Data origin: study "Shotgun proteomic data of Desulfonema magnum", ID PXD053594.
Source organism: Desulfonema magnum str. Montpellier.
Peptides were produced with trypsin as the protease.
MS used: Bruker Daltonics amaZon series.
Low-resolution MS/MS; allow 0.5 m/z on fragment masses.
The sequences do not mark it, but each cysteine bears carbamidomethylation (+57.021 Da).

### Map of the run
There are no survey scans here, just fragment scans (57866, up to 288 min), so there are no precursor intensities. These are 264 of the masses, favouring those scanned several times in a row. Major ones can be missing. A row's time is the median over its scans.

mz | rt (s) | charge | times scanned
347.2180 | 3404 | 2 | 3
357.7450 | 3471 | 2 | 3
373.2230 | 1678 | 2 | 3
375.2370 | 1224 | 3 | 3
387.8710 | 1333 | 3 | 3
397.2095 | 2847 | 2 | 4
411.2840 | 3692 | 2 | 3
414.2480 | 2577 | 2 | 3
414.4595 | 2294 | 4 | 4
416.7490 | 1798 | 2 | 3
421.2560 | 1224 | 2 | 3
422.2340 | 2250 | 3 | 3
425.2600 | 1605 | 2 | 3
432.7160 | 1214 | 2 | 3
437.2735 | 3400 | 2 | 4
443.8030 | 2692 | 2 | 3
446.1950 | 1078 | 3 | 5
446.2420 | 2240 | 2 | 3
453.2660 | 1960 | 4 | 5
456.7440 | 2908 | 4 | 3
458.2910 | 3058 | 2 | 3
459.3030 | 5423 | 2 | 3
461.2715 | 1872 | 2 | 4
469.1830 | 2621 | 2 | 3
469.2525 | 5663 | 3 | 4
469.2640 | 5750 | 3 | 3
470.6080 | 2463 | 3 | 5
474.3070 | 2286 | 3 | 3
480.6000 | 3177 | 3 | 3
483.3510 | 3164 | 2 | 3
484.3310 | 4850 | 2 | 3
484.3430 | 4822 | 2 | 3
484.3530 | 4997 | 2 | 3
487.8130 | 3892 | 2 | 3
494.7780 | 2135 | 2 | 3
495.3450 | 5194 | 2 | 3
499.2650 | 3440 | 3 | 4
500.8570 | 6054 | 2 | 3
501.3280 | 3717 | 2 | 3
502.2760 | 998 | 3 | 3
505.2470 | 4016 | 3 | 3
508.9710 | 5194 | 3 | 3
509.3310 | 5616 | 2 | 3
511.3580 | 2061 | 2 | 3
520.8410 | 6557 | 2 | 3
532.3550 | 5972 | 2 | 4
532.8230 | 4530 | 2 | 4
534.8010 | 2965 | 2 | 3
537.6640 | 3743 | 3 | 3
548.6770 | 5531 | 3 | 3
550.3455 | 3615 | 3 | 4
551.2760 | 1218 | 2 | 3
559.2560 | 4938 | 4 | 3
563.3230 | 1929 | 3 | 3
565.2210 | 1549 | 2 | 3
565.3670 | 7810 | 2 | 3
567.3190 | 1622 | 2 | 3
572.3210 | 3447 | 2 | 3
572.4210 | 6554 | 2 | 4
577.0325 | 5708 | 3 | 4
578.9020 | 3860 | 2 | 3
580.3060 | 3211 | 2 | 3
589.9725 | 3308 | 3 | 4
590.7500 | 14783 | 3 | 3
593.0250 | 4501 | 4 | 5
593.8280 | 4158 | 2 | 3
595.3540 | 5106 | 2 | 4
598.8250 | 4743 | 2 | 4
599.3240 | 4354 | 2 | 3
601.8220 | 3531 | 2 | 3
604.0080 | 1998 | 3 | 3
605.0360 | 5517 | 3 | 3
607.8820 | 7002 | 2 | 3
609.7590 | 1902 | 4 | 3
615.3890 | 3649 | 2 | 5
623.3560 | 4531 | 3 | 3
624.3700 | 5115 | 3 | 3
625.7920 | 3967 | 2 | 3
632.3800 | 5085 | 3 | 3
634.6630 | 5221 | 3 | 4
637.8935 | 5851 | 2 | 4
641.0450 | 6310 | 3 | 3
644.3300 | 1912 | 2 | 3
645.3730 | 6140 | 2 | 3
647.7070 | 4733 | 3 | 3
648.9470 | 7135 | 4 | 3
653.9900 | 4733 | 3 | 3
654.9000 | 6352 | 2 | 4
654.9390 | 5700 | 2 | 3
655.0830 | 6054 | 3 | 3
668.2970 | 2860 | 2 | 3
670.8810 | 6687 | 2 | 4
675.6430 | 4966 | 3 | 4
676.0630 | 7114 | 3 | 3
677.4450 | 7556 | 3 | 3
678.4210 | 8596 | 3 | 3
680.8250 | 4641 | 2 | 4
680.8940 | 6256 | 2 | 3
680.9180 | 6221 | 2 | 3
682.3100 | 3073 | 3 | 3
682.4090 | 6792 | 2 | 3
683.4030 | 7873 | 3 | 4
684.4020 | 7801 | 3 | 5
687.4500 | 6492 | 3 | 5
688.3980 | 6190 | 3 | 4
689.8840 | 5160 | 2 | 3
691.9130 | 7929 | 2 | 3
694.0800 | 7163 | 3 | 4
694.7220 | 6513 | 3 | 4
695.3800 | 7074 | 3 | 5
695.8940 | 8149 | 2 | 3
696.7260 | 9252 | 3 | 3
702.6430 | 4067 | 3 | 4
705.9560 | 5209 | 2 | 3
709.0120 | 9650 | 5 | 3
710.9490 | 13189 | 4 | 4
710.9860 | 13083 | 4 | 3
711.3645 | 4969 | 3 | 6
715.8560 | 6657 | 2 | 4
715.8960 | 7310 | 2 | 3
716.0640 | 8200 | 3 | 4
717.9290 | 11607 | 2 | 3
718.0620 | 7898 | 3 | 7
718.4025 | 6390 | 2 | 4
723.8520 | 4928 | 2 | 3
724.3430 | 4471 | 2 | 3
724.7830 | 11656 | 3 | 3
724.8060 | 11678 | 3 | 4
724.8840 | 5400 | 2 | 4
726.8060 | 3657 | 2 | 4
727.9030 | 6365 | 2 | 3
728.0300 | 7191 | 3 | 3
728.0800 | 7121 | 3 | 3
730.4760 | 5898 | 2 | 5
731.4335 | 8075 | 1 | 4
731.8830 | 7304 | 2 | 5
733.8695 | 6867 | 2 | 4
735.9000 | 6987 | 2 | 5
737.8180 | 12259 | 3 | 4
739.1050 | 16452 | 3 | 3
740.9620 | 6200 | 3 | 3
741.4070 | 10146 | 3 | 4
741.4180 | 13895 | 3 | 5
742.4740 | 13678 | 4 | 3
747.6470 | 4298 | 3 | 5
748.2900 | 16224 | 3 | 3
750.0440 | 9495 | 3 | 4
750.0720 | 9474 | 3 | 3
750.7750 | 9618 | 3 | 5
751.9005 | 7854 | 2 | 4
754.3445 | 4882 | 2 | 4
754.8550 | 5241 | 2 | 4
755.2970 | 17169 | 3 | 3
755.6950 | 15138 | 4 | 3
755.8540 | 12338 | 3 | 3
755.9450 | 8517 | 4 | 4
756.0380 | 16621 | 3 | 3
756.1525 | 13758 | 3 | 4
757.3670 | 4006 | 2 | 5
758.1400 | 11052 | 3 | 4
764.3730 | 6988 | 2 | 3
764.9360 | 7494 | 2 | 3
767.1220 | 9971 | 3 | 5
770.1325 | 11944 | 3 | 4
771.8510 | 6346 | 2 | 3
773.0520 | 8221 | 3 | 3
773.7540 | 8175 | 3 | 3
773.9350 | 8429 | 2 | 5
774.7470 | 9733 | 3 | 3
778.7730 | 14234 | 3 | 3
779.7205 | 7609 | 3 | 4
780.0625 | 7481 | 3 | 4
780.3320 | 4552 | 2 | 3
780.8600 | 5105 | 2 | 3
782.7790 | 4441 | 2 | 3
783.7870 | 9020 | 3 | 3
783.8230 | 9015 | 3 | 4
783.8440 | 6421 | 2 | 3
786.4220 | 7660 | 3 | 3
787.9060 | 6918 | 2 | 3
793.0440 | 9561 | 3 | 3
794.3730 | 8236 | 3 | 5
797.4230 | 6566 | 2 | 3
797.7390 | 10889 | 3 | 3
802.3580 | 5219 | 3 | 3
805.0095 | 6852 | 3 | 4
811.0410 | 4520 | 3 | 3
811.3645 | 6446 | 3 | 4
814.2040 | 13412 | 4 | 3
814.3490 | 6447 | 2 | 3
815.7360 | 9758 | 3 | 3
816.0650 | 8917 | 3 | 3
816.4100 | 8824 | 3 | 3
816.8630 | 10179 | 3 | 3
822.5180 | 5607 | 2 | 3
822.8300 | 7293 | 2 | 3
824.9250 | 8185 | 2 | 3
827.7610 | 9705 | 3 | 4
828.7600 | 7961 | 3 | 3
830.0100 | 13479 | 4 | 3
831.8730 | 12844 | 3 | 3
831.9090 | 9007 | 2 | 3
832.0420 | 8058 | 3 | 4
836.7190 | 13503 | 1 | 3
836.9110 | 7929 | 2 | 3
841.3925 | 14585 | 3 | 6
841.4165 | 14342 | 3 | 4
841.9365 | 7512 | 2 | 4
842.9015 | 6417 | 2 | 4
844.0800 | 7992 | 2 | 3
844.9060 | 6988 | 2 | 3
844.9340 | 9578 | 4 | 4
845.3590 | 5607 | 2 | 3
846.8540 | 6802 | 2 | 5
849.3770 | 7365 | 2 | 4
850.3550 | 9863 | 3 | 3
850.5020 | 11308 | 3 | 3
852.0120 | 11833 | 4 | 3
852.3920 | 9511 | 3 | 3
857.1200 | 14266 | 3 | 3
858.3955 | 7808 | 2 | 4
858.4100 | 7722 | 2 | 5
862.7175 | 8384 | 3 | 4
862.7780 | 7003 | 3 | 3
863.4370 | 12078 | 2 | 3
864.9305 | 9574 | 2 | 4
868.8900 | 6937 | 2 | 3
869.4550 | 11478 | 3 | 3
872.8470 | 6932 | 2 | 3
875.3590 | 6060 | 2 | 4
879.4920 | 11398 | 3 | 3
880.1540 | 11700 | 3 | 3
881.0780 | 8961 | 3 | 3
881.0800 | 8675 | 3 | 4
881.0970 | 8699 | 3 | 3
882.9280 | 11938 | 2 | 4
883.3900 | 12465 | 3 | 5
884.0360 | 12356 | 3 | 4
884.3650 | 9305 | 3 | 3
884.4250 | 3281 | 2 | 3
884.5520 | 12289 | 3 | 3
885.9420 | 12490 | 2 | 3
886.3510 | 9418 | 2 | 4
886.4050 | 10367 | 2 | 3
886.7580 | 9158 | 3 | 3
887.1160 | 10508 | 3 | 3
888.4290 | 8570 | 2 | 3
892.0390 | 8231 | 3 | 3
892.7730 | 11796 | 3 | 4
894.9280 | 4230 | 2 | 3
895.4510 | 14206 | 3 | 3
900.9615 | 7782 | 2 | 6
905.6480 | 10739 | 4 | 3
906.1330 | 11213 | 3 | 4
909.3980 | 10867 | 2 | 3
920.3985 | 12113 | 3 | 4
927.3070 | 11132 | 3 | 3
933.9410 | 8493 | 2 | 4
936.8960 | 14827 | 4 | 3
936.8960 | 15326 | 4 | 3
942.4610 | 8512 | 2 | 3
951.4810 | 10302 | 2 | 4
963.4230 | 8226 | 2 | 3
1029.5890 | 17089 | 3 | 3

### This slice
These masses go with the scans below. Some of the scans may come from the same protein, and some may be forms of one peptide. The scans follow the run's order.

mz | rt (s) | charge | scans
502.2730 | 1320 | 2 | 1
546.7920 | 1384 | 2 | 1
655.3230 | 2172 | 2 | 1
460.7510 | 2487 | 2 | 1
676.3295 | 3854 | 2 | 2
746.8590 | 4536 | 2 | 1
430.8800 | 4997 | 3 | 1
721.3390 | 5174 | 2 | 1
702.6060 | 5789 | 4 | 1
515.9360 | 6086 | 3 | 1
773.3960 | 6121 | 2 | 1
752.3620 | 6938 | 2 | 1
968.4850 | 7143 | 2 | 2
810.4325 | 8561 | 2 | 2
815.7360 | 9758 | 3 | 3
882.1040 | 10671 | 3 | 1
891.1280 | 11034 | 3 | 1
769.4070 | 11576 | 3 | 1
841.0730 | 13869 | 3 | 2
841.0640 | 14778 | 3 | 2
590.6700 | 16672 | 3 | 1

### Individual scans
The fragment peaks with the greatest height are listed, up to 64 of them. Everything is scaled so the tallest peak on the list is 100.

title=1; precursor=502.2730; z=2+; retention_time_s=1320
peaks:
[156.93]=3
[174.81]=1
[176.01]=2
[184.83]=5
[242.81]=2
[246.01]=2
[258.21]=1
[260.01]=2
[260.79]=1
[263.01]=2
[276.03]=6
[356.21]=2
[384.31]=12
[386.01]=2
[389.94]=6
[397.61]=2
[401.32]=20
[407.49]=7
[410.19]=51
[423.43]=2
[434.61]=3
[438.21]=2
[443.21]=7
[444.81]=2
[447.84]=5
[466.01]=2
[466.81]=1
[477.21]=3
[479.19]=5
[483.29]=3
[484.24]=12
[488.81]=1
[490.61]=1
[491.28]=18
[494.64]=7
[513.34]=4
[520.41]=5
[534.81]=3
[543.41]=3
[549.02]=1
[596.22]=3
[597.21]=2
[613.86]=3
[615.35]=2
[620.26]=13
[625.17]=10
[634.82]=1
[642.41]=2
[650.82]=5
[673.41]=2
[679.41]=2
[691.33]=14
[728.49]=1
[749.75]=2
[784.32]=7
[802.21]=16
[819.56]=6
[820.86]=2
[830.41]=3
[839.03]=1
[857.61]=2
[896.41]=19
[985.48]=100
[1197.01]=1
Interpretation: AIQAETNTR
Certainty: 99%
Runners-up: n/a
Fragment assignments: y(2) (276.03), y(4) (491.28), y(5) (620.26), y(6) (691.33), y(7) (819.56), y(7)(2+) (410.19), b(4) (384.31), b(5) (513.34), y(7)-NH3 (802.21), y(7)-H2O(2+) (401.32), b(6)-H2O (596.22)

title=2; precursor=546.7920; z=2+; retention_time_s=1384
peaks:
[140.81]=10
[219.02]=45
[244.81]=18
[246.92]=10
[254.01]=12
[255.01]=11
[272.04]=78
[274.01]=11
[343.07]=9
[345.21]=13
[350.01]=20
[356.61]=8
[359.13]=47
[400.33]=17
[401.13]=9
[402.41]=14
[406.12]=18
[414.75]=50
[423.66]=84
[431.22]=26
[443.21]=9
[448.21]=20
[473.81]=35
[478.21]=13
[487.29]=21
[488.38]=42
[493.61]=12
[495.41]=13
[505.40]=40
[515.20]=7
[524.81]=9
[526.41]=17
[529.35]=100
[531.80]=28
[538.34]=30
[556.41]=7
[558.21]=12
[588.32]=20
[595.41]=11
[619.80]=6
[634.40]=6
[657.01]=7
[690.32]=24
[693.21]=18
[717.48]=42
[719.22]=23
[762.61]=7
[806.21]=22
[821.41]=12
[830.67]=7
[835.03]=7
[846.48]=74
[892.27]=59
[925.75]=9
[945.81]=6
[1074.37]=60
Interpretation: FVEETSKPR
Certainty: 99%
Runners-up: n/a
Fragment assignments: y(2) (272.04), y(3) (400.33), y(4) (487.29), y(5) (588.32), y(6) (717.48), y(6)(2+) (359.13), y(7) (846.48), y(7)(2+) (423.66), b(2) (246.92), b(4) (505.40), b(6) (693.21), b(7) (821.41), y(2)-H2O (254.01), a(2) (219.02)

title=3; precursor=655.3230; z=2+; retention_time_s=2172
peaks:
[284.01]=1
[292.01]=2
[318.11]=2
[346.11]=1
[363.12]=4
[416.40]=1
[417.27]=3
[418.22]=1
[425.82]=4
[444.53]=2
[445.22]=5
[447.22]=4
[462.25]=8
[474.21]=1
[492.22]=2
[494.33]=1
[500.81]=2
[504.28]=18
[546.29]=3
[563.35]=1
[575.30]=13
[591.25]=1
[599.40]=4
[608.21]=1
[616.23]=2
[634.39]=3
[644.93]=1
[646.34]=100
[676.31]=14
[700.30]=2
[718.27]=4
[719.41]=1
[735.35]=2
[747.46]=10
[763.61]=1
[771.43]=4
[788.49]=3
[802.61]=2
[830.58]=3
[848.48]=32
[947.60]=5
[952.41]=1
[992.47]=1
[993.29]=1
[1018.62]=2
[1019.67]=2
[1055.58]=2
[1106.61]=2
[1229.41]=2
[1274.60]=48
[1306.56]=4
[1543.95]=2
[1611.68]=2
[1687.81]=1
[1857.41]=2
Interpretation: QYAVTATAGENGK
Certainty: 99%
Runners-up: n/a
Fragment assignments: y(3) (318.11), y(4) (447.22), y(5) (504.28), y(6) (575.30), y(7) (676.31), y(8) (747.46), y(9) (848.48), y(10) (947.60), y(11) (1018.62), b(3) (363.12), b(4) (462.25), b(5) (563.35), b(6) (634.39), b(7) (735.35), b(10) (992.47), b(11) (1106.61), b(4)-NH3 (445.22), b(5)-NH3 (546.29), b(7)-NH3 (718.27), b(8)-H2O (788.49), parent-H2O(2+) (646.34), b(7)-NH3 M+1 (719.41), y(11) M+1 (1019.67)

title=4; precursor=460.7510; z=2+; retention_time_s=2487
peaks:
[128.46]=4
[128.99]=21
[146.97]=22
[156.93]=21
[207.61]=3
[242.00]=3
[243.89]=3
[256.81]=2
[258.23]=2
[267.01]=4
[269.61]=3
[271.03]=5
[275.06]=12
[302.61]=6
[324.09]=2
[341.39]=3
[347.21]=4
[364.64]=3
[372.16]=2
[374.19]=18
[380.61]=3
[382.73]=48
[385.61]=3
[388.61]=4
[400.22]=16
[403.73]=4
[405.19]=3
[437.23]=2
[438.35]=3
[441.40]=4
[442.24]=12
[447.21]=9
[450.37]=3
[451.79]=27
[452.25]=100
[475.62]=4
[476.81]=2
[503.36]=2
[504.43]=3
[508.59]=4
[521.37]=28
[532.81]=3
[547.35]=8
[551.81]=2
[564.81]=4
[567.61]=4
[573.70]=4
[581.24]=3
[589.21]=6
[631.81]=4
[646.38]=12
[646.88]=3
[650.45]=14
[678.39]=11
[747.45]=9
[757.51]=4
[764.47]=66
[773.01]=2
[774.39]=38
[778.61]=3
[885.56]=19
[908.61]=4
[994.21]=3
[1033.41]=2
Interpretation: GVNEFVQK
Certainty: 99%
Runners-up: n/a
Fragment assignments: y(1) (146.97), y(2) (275.06), y(3) (374.19), y(4) (521.37), y(5) (650.45), y(6) (764.47), y(6)(2+) (382.73), b(2) (156.93), b(3) (271.03), b(4) (400.22), b(5) (547.35), b(6) (646.38), b(7) (774.39), y(2)-NH3 (258.23), y(4)-H2O (503.36), y(6)-NH3 (747.45), b(7)-NH3 (757.51), a(2) or y(1)-H2O (128.99), parent-H2O(2+) (451.79)

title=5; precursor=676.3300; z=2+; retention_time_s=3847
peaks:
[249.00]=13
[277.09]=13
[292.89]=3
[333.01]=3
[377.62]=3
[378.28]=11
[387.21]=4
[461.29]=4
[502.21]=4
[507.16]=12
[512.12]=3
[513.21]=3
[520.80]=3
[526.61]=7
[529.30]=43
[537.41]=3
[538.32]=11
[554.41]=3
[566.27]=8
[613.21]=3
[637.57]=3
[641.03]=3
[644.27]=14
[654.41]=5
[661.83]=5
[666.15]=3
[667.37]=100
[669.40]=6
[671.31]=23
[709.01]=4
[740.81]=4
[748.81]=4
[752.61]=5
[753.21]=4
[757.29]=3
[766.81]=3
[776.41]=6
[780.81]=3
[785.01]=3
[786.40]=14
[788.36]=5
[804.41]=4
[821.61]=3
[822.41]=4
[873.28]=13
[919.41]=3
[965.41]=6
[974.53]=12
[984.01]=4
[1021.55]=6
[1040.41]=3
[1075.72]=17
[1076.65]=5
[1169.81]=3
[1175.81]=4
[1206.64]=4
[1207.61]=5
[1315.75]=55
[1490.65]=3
Interpretation: YLTTSDPNELAK
Certainty: 99%
Runners-up: n/a
Fragment assignments: y(6) (671.31), y(7) (786.40), y(8) (873.28), y(9) (974.53), y(10) (1075.72), b(2) (277.09), b(3) (378.28), b(5) (566.27), b(9) (1021.55), y(6)-NH3 (654.41), y(10)-H2O(2+) (529.30), b(4)-H2O (461.29), a(2) (249.00), a(5) or y(10)(2+) (538.32), parent-H2O(2+) (667.37), y(10) M+1 (1076.65)

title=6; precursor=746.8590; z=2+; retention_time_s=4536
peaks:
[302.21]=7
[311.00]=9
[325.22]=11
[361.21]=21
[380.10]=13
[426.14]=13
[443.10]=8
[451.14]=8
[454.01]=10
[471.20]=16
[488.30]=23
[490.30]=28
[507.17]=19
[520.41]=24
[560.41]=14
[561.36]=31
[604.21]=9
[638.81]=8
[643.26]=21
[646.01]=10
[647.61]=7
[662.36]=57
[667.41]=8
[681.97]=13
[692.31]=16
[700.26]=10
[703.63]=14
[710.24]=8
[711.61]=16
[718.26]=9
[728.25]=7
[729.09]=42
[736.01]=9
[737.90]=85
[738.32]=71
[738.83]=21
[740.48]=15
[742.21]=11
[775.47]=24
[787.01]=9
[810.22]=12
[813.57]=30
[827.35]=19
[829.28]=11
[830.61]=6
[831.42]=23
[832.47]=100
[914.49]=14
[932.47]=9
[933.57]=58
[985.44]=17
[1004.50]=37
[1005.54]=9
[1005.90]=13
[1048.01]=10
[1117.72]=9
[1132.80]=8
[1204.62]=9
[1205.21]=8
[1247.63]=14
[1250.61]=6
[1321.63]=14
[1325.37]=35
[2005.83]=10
Interpretation: AGCSLATGITAEDVK
Certainty: 99%
Runners-up: n/a
Fragment assignments: y(3) (361.21), y(4) (490.30), y(5) (561.36), y(6) (662.36), y(7) (775.47), y(8) (832.47), y(9) (933.57), y(10) (1004.50), y(11) (1117.72), y(12) (1204.62), y(14)(2+) (711.61), b(6) (560.41), b(8) (718.26), b(9) (831.42), b(10) (932.47), b(13) (1247.63), b(5)-H2O (471.20), b(7)-H2O (643.26), b(8)-H2O (700.26), b(10)-H2O (914.49), b(11)-H2O (985.44), parent-H2O(2+) (737.90), y(10) M+1 (1005.54)

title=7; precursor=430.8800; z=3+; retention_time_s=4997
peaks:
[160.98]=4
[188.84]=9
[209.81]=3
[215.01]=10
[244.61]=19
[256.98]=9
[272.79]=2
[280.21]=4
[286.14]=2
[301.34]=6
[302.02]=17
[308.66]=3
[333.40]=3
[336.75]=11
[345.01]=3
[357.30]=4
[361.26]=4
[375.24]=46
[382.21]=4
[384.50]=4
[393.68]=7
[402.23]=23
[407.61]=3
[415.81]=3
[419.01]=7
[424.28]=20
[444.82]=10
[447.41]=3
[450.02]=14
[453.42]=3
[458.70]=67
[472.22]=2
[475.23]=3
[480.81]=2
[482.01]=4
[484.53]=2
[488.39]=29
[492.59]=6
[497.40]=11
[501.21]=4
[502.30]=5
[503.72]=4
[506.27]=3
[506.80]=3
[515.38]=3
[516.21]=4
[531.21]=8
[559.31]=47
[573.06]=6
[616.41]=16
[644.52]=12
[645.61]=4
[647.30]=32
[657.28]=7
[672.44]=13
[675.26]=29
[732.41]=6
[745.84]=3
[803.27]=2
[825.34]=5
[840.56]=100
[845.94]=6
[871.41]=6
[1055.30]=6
Interpretation: FHQDFGAILDK
Certainty: 99%
Runners-up: n/a
Fragment assignments: y(3) (375.24), y(4) (488.39), y(4)(2+) (244.61), y(5) (559.31), y(5)(2+) (280.21), y(6) (616.41), y(6)(2+) (308.66), y(9)(2+) (503.72), b(5) (675.26), b(6) (732.41), b(7) (803.27), b(7)(2+) (402.23), b(8)(2+) (458.70), b(9)(2+) (515.38), y(3)-H2O (357.30), b(5)-H2O (657.28), b(8)-H2O(2+) (450.02)

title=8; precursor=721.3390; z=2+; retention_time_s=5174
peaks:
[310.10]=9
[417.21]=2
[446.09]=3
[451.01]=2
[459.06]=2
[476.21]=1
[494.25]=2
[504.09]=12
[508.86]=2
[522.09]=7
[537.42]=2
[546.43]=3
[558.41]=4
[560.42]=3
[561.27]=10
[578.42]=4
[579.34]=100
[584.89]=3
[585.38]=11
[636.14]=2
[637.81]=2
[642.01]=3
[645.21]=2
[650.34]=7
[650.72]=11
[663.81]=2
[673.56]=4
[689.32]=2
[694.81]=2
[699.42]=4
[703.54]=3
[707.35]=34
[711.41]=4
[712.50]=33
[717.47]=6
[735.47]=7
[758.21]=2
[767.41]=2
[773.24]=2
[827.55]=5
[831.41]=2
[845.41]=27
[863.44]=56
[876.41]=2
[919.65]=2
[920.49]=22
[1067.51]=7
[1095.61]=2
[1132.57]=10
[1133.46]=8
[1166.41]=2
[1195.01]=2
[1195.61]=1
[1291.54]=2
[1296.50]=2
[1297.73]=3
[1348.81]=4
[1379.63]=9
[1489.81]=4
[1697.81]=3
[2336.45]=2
Interpretation: AAMTFGGVQPGDYK
Certainty: 99%
Runners-up: n/a
Fragment assignments: y(2) (310.10), y(6) (707.35), y(8) (863.44), y(9) (920.49), y(10) (1067.51), y(11)(2+) (584.89), y(12)(2+) (650.72), b(8) (735.47), b(12) (1132.57), y(6)-H2O (689.32), b(5)-H2O (504.09), b(8)-H2O (717.47), a(5) (494.25), b(6)-H2O or y(5)-H2O (561.27), y(5) or b(6) (579.34), b(9)-H2O or y(8)-H2O (845.41), parent-H2O(2+) (712.50), b(12) M+1 (1133.46)

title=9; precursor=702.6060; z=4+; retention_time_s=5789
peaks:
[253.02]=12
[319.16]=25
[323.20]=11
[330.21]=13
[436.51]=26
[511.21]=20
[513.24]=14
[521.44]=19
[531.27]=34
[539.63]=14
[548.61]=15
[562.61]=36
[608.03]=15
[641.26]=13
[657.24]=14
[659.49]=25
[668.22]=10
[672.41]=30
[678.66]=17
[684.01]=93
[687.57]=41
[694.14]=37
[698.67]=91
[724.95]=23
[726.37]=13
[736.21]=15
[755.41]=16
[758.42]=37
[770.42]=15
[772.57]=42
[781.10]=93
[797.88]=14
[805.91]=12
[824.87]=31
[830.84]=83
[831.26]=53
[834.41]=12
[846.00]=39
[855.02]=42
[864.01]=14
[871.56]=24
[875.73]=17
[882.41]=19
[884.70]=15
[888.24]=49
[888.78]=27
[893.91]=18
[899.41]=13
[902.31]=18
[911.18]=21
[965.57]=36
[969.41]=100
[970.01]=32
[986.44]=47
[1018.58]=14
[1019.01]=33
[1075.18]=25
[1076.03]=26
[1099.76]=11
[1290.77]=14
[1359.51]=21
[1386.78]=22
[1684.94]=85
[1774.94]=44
Interpretation: RLCVNDNNHPNNIFIDVIKPDGDK
Certainty: 99%
Runners-up: n/a
Fragment assignments: y(3) (319.16), y(5) (531.27), y(6) (659.49), y(6)(2+) (330.21), y(8) (871.56), y(10) (1099.76), y(15) (1684.94), y(18)(3+) (684.01), y(23)(3+) (884.70), b(6) (758.42), b(8) (986.44), b(12)(2+) (724.95), b(13)(2+) (781.10), b(13)(3+) (521.44), b(14)(2+) (855.02), b(17)(2+) (1018.58), b(18)(2+) (1075.18), b(21)(3+) (830.84), b(23)(3+) (888.24), y(5)-H2O (513.24), y(6)-H2O (641.26), y(7)-NH3 (755.41), b(14)-H2O(2+) (846.00), y(8)(2+) or b(7)(2+) (436.51), y(15)(3+) or b(9)(2+) (562.61), y(16)(3+) or b(15)(3+) (608.03), y(7) or b(13)-H2O(2+) (772.57), b(16)(2+) or b(8)-NH3 (969.41)

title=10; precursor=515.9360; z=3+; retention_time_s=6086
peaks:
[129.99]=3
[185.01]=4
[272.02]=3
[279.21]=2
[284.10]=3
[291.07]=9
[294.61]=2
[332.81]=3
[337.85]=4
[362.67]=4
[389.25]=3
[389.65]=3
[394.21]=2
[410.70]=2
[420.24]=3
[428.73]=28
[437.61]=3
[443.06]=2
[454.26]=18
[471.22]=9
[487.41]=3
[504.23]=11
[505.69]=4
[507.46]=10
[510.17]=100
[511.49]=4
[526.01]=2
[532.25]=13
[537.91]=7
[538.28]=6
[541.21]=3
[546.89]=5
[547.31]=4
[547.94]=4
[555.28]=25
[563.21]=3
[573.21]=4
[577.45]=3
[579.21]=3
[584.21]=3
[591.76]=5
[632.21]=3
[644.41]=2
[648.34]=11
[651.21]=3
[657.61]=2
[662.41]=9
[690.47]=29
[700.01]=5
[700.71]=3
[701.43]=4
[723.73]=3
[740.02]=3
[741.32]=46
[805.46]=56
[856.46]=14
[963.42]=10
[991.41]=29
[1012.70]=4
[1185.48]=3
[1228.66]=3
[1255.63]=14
Interpretation: VLHLAGVDWTYGSK
Certainty: 99%
Runners-up: n/a
Fragment assignments: y(3) (291.07), y(4) (454.26), y(5) (555.28), y(6) (741.32), y(7) (856.46), y(7)(2+) (428.73), b(7) (690.47), b(8) (805.46), b(9) (991.41), b(10)(2+) (546.89), b(11) (1255.63), b(8)-H2O(2+) (394.21), a(7) (662.41), parent-H2O(3+) (510.17)

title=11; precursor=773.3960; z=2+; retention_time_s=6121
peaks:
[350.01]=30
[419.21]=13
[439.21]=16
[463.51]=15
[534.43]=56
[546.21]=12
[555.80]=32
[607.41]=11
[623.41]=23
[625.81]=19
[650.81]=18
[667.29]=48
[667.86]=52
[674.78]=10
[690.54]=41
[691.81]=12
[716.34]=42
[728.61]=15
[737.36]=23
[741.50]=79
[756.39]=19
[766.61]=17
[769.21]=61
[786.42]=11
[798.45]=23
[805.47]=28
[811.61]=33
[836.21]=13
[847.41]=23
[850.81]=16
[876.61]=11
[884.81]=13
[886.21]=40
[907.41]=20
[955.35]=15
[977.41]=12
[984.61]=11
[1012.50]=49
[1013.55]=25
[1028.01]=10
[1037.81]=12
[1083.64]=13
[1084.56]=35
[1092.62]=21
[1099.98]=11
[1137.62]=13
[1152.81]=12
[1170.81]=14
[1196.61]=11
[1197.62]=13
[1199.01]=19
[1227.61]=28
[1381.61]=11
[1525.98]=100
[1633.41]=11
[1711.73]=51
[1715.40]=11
Same neutral mass as scan 10, at another charge. The peaks in common include that scan's b(7), b(8) and y(6).
Interpretation: VLHLAGVDWTYGSK
Certainty: 99%
Runners-up: n/a
Fragment assignments: y(6) (741.50), y(8) (955.35), y(9) (1012.50), y(10) (1083.64), y(11) (1196.61), y(12)(2+) (667.29), b(3) (350.01), b(4) (463.51), b(5) (534.43), b(7) (690.54), b(8) (805.47), b(10) (1092.62), b(13)-H2O (1381.61), y(9) M+1 (1013.55)

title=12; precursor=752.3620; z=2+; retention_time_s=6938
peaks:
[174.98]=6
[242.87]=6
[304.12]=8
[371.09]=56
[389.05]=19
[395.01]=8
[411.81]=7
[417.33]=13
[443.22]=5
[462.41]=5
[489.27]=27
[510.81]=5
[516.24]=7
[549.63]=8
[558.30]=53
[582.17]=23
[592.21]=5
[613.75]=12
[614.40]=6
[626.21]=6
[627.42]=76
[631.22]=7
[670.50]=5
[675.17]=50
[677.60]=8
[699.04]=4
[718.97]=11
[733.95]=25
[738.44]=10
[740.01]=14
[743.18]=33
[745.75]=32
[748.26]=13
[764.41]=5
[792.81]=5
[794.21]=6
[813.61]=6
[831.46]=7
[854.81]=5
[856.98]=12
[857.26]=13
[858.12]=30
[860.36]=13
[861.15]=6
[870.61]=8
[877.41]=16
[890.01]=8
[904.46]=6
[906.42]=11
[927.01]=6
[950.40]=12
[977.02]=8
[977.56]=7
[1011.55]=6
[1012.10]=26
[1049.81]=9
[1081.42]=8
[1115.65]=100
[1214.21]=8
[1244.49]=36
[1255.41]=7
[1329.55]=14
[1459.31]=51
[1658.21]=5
Interpretation: EMQPDFEPILER
Certainty: 99%
Runners-up: n/a
Fragment assignments: y(2) (304.12), y(3) (417.33), y(5) (627.42), y(9) (1115.65), y(9)(2+) (558.30), b(3) (389.05), b(6) (748.26), b(7) (877.41), b(11) (1329.55), y(6)-H2O (738.44), b(3)-H2O (371.09), b(7)-NH3 (860.36), parent-H2O(2+) (743.18)

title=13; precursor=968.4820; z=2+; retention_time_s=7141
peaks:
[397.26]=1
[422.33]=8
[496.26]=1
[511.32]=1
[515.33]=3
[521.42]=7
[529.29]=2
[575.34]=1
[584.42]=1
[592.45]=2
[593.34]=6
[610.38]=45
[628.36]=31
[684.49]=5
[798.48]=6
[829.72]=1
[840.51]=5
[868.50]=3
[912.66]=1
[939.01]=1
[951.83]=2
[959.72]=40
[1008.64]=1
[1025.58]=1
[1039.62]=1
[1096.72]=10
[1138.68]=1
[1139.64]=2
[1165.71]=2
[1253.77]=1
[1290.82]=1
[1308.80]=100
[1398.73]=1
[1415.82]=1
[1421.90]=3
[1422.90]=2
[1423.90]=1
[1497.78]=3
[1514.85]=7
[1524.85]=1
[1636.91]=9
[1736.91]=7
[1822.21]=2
Interpretation: AEVNTLPDGQLNYVFQK
Certainty: 99%
Runners-up: n/a
Fragment assignments: y(3) (422.33), y(4) (521.42), y(5) (684.49), y(6) (798.48), y(9) (1096.72), y(11) (1308.80), y(12) (1421.90), y(14) (1636.91), y(15)(2+) (868.50), b(5) (515.33), b(6) (628.36), b(8) (840.51), b(10) (1025.58), b(11) (1138.68), b(14) (1514.85), b(4)-NH3 (397.26), b(6)-H2O (610.38), b(13)-NH3 (1398.73), b(14)-NH3 (1497.78), parent-H2O(2+) (959.72), y(12) M+1 (1422.90)

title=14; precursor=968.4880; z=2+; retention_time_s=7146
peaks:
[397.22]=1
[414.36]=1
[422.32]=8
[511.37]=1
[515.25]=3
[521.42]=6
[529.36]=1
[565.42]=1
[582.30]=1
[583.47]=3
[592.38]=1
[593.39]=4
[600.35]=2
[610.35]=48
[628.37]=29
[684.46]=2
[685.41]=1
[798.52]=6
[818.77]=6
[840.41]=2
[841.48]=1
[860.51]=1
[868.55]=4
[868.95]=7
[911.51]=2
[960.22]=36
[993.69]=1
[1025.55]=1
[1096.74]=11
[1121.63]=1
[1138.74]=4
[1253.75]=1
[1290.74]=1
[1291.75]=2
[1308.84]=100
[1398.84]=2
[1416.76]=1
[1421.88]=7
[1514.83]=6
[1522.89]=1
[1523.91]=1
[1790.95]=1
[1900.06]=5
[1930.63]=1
Same precursor as scan 13 and at about the same time. The peaks in common include scan 13's y(3), y(4), y(5), y(6), y(9), y(11), y(12) and y(15)(2+).
Interpretation: AEVNTLPDGQLNYVFQK
Certainty: 99%
Runners-up: n/a
Fragment assignments: y(3) (422.32), y(4) (521.42), y(5) (684.46), y(6) (798.52), y(7) (911.51), y(9) (1096.74), y(11) (1308.84), y(12) (1421.88), y(15)(2+) (868.95), b(5) (515.25), b(6) (628.37), b(10) (1025.55), b(11) (1138.74), b(14) (1514.83), b(6)-H2O (610.35), b(13)-NH3 (1398.84)

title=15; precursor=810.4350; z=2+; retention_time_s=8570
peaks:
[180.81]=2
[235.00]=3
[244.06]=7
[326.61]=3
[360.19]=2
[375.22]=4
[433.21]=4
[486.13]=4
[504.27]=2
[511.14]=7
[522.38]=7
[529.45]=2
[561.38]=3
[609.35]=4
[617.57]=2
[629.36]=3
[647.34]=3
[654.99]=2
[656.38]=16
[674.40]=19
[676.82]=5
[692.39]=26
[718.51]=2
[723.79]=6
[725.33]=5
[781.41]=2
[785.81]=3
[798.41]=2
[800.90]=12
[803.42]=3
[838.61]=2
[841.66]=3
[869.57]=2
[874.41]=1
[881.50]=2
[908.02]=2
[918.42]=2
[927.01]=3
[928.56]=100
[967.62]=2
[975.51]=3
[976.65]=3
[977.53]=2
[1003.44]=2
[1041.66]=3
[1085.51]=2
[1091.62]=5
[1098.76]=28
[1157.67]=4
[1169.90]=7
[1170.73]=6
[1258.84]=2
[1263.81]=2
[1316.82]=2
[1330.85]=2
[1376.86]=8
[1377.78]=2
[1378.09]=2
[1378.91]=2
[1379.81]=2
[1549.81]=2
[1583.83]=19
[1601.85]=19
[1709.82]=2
Interpretation: YSTVAGIPITELMPK
Certainty: 99%
Runners-up: n/a
Fragment assignments: y(2) (244.06), y(3) (375.22), y(6) (718.51), y(8) (928.56), y(9) (1041.66), y(10) (1098.76), y(11) (1169.90), b(5) (522.38), b(7) (692.39), b(13) (1376.86), b(4)-H2O (433.21), b(5)-H2O (504.27), b(6)-H2O (561.38), b(7)-H2O (674.40), y(11) M+1 (1170.73), b(13) M+1 (1377.78)

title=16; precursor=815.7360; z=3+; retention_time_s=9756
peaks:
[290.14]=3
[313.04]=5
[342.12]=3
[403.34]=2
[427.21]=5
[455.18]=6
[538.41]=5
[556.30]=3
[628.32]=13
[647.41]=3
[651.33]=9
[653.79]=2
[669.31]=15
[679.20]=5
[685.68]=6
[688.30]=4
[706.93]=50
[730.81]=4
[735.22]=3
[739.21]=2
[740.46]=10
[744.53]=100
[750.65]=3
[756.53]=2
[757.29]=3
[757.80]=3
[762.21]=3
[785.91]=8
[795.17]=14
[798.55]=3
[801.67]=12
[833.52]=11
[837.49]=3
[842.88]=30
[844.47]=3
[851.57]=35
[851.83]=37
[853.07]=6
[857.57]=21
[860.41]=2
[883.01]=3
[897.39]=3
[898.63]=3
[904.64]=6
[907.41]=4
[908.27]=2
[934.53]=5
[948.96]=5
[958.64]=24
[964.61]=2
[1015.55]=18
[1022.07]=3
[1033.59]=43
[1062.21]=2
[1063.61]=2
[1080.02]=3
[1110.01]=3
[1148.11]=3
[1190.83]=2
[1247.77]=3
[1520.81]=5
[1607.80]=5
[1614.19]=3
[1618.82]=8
Interpretation: EYIDKGDLVPDEITIPMILDR
Certainty: 99%
Runners-up: n/a
Fragment assignments: y(2) (290.14), y(3) (403.34), y(5) (647.41), y(7) (857.57), y(8) (958.64), y(12)(2+) (706.93), y(13)(2+) (756.53), b(8) (934.53), b(9) (1033.59), b(14)(2+) (795.17), b(15)(2+) (851.83), b(18)(2+) (1022.07), b(9)-H2O (1015.55), b(14)-H2O(2+) (785.91), y(6) or b(13)(2+) (744.53), b(15)-H2O(2+) or b(15)-NH3(2+) (842.88)

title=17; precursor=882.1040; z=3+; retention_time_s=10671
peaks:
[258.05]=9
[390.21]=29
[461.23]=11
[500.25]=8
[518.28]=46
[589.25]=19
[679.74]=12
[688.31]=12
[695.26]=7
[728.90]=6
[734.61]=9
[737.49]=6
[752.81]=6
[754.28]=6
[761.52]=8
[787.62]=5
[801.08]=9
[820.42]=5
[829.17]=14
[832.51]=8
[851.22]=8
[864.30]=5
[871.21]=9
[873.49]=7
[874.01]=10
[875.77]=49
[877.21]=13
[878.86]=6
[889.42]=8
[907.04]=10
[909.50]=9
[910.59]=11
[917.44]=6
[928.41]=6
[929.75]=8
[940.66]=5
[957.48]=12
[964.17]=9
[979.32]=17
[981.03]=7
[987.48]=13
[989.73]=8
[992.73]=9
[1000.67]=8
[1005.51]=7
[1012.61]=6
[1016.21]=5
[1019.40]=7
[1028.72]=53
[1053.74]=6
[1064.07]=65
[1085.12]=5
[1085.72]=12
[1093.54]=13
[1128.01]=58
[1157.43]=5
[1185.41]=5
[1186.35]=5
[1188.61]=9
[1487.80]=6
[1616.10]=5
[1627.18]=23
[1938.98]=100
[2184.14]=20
Interpretation: ESGGSVEAVDNEIVDGVVTVVAGADQK
Certainty: 90%
Runners-up: n/a
Fragment assignments: y(3) (390.21), y(4) (461.23), y(5) (518.28), y(6) (589.25), y(7) (688.31), y(8) (787.62), y(10) (987.48), y(14)(2+) (679.74), b(17)(2+) (829.17), b(18)(2+) (878.86), b(19)(2+) (929.75), b(20)(2+) (979.32), b(21)(2+) (1028.72), b(22)(2+) (1064.07), b(23) (2184.14), b(24)(2+) (1128.01), y(2)-NH3 (258.05), y(5)-H2O (500.25), b(12)-NH3 (1157.43), b(17)-H2O(2+) (820.42), b(20)-H2O (1938.98), b(21)-H2O(2+) (1019.40), parent-H2O(3+) (875.77)

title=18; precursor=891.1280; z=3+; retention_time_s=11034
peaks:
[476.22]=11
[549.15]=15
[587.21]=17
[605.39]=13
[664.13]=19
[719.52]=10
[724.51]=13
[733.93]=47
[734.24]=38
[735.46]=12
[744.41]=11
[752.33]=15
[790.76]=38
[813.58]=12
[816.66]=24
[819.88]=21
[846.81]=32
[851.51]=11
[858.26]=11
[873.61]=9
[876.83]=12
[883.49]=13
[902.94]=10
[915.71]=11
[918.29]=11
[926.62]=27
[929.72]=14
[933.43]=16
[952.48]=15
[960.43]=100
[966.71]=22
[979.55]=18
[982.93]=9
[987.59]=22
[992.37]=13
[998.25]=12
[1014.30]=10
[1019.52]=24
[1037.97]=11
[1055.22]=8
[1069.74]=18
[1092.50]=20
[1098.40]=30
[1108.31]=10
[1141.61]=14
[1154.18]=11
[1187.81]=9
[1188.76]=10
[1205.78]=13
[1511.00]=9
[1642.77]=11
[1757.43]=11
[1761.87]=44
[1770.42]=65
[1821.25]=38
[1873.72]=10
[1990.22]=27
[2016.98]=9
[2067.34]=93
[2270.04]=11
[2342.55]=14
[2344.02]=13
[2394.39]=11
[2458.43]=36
Interpretation: ITDFGAFVQILPGTDGLLHISELSK
Certainty: 99%
Runners-up: n/a
Fragment assignments: y(4) (476.22), y(7) (813.58), y(8) (926.62), y(10)(2+) (549.15), y(14)(2+) (733.93), y(15)(2+) (790.76), y(16)(2+) (846.81), y(17) (1821.25), y(18)(2+) (960.43), y(19) (2067.34), y(20)(2+) (1069.74), y(21)(2+) (1098.40), y(22) (2342.55), y(23)(3+) (819.88), b(6) (605.39), b(7) (752.33), b(8) (851.51), b(9) (979.55), b(10) (1092.50), b(11) (1205.78), b(17)(2+) (873.61), b(20)(2+) (1055.22), b(6)-H2O (587.21), b(11)-H2O (1187.81), b(11)-NH3 (1188.76), b(22)-H2O(2+) (1154.18), a(7) (724.51)

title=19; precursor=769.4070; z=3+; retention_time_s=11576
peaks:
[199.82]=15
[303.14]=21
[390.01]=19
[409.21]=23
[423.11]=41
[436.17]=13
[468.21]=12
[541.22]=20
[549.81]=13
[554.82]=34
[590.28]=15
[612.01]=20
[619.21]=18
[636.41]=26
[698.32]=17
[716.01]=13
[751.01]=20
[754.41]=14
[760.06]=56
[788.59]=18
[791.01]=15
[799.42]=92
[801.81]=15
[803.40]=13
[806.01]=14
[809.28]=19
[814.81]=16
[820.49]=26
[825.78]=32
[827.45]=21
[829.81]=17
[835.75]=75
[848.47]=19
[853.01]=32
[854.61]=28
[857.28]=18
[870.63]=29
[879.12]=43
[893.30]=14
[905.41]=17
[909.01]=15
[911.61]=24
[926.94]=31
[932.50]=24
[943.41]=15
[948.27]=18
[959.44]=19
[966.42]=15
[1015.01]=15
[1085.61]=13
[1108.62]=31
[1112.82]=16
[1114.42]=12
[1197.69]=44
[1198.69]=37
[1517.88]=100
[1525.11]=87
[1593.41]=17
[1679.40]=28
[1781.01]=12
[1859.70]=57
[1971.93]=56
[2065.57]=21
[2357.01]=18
Interpretation: IEFPNTGYYLPVIYSLTGMK
Certainty: 90%
Runners-up: n/a
Fragment assignments: y(4) (436.17), y(6) (636.41), y(7) (799.42), y(10) (1108.62), y(10)(2+) (554.82), y(14)(2+) (803.40), y(17)(2+) (959.44), b(3) (390.01), b(9) (1085.61), b(12)(2+) (698.32), b(13)(2+) (754.41), b(14)(2+) (835.75), b(15)(2+) (879.12), b(17) (1971.93), b(18)(2+) (1015.01), y(6)-NH3 (619.21), b(8)-NH3 (905.41), b(15)-H2O(2+) (870.63), b(16)-H2O(2+) (926.94)

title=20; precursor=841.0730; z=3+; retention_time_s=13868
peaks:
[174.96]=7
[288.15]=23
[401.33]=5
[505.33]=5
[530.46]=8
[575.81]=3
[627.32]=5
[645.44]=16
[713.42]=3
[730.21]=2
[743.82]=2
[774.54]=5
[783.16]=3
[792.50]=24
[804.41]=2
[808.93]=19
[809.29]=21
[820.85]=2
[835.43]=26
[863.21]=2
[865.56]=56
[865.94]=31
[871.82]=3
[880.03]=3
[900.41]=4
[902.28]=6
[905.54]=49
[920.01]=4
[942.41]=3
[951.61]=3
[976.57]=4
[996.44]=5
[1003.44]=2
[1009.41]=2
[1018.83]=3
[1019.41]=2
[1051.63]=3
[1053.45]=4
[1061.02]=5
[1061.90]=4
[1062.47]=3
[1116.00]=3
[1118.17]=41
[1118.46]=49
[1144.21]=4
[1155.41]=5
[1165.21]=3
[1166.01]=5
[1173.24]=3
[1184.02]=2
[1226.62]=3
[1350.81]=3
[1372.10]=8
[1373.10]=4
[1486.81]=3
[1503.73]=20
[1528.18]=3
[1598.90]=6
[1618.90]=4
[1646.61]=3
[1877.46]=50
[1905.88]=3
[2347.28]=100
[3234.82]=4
Interpretation: IVLNGGDYDYDFMIIFDELLR
Certainty: 98%
Runners-up: n/a
Fragment assignments: y(2) (288.15), y(3) (401.33), y(4) (530.46), y(5) (645.44), y(6) (792.50), y(7) (905.54), y(8) (1018.83), y(19)(2+) (1155.41), b(13) (1503.73), b(14)(2+) (809.29), b(15)(2+) (865.56), b(17)(2+) (996.44), b(18)(2+) (1061.02), b(20) (2347.28), y(5)-H2O (627.32), y(6)-H2O (774.54), b(14)-H2O (1598.90), b(20)-H2O(2+) (1165.21), a(8) (804.41), parent-H2O(3+) (835.43)

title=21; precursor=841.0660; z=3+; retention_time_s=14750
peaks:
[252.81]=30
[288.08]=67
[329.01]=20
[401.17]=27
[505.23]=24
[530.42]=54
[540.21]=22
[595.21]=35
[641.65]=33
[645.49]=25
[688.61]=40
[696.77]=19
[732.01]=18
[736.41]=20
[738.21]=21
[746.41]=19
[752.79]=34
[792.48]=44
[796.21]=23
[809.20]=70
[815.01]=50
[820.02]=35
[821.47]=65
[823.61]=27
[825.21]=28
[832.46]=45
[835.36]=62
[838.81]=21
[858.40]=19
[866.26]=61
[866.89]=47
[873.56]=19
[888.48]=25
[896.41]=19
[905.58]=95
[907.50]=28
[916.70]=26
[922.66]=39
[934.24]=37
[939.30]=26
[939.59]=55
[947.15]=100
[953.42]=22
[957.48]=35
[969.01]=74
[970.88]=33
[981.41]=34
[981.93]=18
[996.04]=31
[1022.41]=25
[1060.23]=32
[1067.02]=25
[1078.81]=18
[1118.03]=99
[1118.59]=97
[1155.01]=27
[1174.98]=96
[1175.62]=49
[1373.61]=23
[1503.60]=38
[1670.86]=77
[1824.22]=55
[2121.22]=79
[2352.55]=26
Same precursor as scan 20, but 15 min later. The peaks in common include scan 20's b(14)(2+), y(2), y(3), y(4), y(5), y(6), y(7) and y(19)(2+).
Interpretation: IVLNGGDYDYDFMIIFDELLR
Certainty: 99%
Runners-up: n/a
Fragment assignments: y(2) (288.08), y(3) (401.17), y(4) (530.42), y(5) (645.49), y(6) (792.48), y(7) (905.58), y(19)(2+) (1155.01), b(8) (832.46), b(13) (1503.60), b(13)(2+) (752.79), b(14)(2+) (809.20), b(16)(2+) (939.30), b(18) (2121.22), y(7)-NH3 (888.48), parent-H2O(3+) (835.36)

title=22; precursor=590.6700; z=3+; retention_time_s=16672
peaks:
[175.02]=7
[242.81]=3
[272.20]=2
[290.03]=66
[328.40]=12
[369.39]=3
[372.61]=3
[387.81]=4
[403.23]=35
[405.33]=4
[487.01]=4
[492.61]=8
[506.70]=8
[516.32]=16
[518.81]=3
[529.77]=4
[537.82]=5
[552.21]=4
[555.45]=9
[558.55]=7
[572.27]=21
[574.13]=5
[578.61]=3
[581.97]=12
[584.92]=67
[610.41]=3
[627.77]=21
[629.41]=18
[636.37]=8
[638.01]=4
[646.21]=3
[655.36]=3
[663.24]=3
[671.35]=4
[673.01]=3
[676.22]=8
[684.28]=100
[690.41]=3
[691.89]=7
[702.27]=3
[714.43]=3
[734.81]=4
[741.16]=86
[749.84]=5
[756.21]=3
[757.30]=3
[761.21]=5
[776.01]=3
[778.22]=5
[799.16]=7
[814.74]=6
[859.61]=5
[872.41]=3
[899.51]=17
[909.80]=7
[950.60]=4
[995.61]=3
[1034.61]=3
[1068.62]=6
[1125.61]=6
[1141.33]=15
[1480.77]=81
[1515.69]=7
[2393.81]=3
Interpretation: AANMALDIVIEIILDR
Certainty: 99%
Runners-up: n/a
Fragment assignments: y(1) (175.02), y(2) (290.03), y(3) (403.23), y(4) (516.32), y(5) (629.41), y(12)(2+) (691.89), y(13)(2+) (757.30), y(14)(2+) (814.74), b(6) (572.27), b(9) (899.51), b(10)(2+) (506.70), b(11) (1141.33), b(12)(2+) (627.77), b(13)(2+) (684.28), b(14) (1480.77), b(14)(2+) (741.16), y(2)-H2O (272.20), b(6)-NH3 (555.45), parent-H2O(3+) (584.92)

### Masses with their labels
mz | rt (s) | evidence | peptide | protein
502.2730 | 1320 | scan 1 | AIQAETNTR | pnp
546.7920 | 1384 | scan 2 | FVEETSKPR | nadA
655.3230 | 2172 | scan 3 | QYAVTATAGENGK | Bacterial repeat domain-containing protein (A0A975BXQ6)
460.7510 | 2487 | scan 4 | GVNEFVQK | cdhC
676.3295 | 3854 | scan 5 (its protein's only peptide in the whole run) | YLTTSDPNELAK | leuD1 (rests on one peptide)
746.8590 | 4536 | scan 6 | AGCSLATGITAEDVK | nadA
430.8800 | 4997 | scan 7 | FHQDFGAILDK | cdhC
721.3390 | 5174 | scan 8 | AAMTFGGVQPGDYK | cdhC
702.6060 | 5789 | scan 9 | RLCVNDNNHPNNIFIDVIKPDGDK | adk
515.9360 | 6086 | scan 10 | VLHLAGVDWTYGSK | 4Fe-4S dicluster domain-containing protein (A0A975GNC4)
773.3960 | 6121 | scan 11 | VLHLAGVDWTYGSK | 4Fe-4S dicluster domain-containing protein (A0A975GNC4)
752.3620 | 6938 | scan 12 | EMQPDFEPILER | cdhC
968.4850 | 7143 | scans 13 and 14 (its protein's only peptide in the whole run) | AEVNTLPDGQLNYVFQK | DUF35 (A0A975GPZ0) (rests on one peptide)
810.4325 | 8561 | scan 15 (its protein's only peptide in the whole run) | YSTVAGIPITELMPK | mdh1 (rests on one peptide)
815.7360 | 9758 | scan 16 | EYIDKGDLVPDEITIPMILDR | adk
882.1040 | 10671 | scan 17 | ESGGSVEAVDNEIVDGVVTVVAGADQK | Bacterial repeat domain-containing protein (A0A975BXQ6)
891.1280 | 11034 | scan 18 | ITDFGAFVQILPGTDGLLHISELSK | pnp
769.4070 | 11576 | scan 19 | IEFPNTGYYLPVIYSLTGMK | cdhC
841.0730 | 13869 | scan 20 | IVLNGGDYDYDFMIIFDELLR | Bacterial repeat domain-containing protein (A0A975BXQ6)
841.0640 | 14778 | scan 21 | IVLNGGDYDYDFMIIFDELLR | Bacterial repeat domain-containing protein (A0A975BXQ6)
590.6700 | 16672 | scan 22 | AANMALDIVIEIILDR | adk

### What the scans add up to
- Scans 1 and 18: 2 peptides of Polyribonucleotide nucleotidyltransferase (pnp, A0A975BX34). These scans cover residues 576-584 and 630-654 of its 695 residues.
- Scans 2 and 6: 2 peptides of Quinolinate synthase (nadA, A0A975BN68). These scans cover residues 108-122 and 258-266 of its 339 residues.
- Scans 3, 17, 20 and 21: 3 peptides of Bacterial repeat domain-containing protein (dnm_093440, A0A975BXQ6). These scans cover residues 343-355, 437-463 and 590-610 of its 700 residues.
- Scans 4, 7, 8, 12 and 19: 5 peptides of CO-methylating acetyl-CoA synthase (cdhC, A0A975BGZ4). These scans cover residues 37-56, 229-242, 402-413, 460-470 and 574-581 of its 737 residues.
- Scans 9, 16 and 22: 3 peptides of Adenylate kinase (adk, A0A975BKU8). These scans cover residues 51-71, 102-117 and 128-151 of its 220 residues.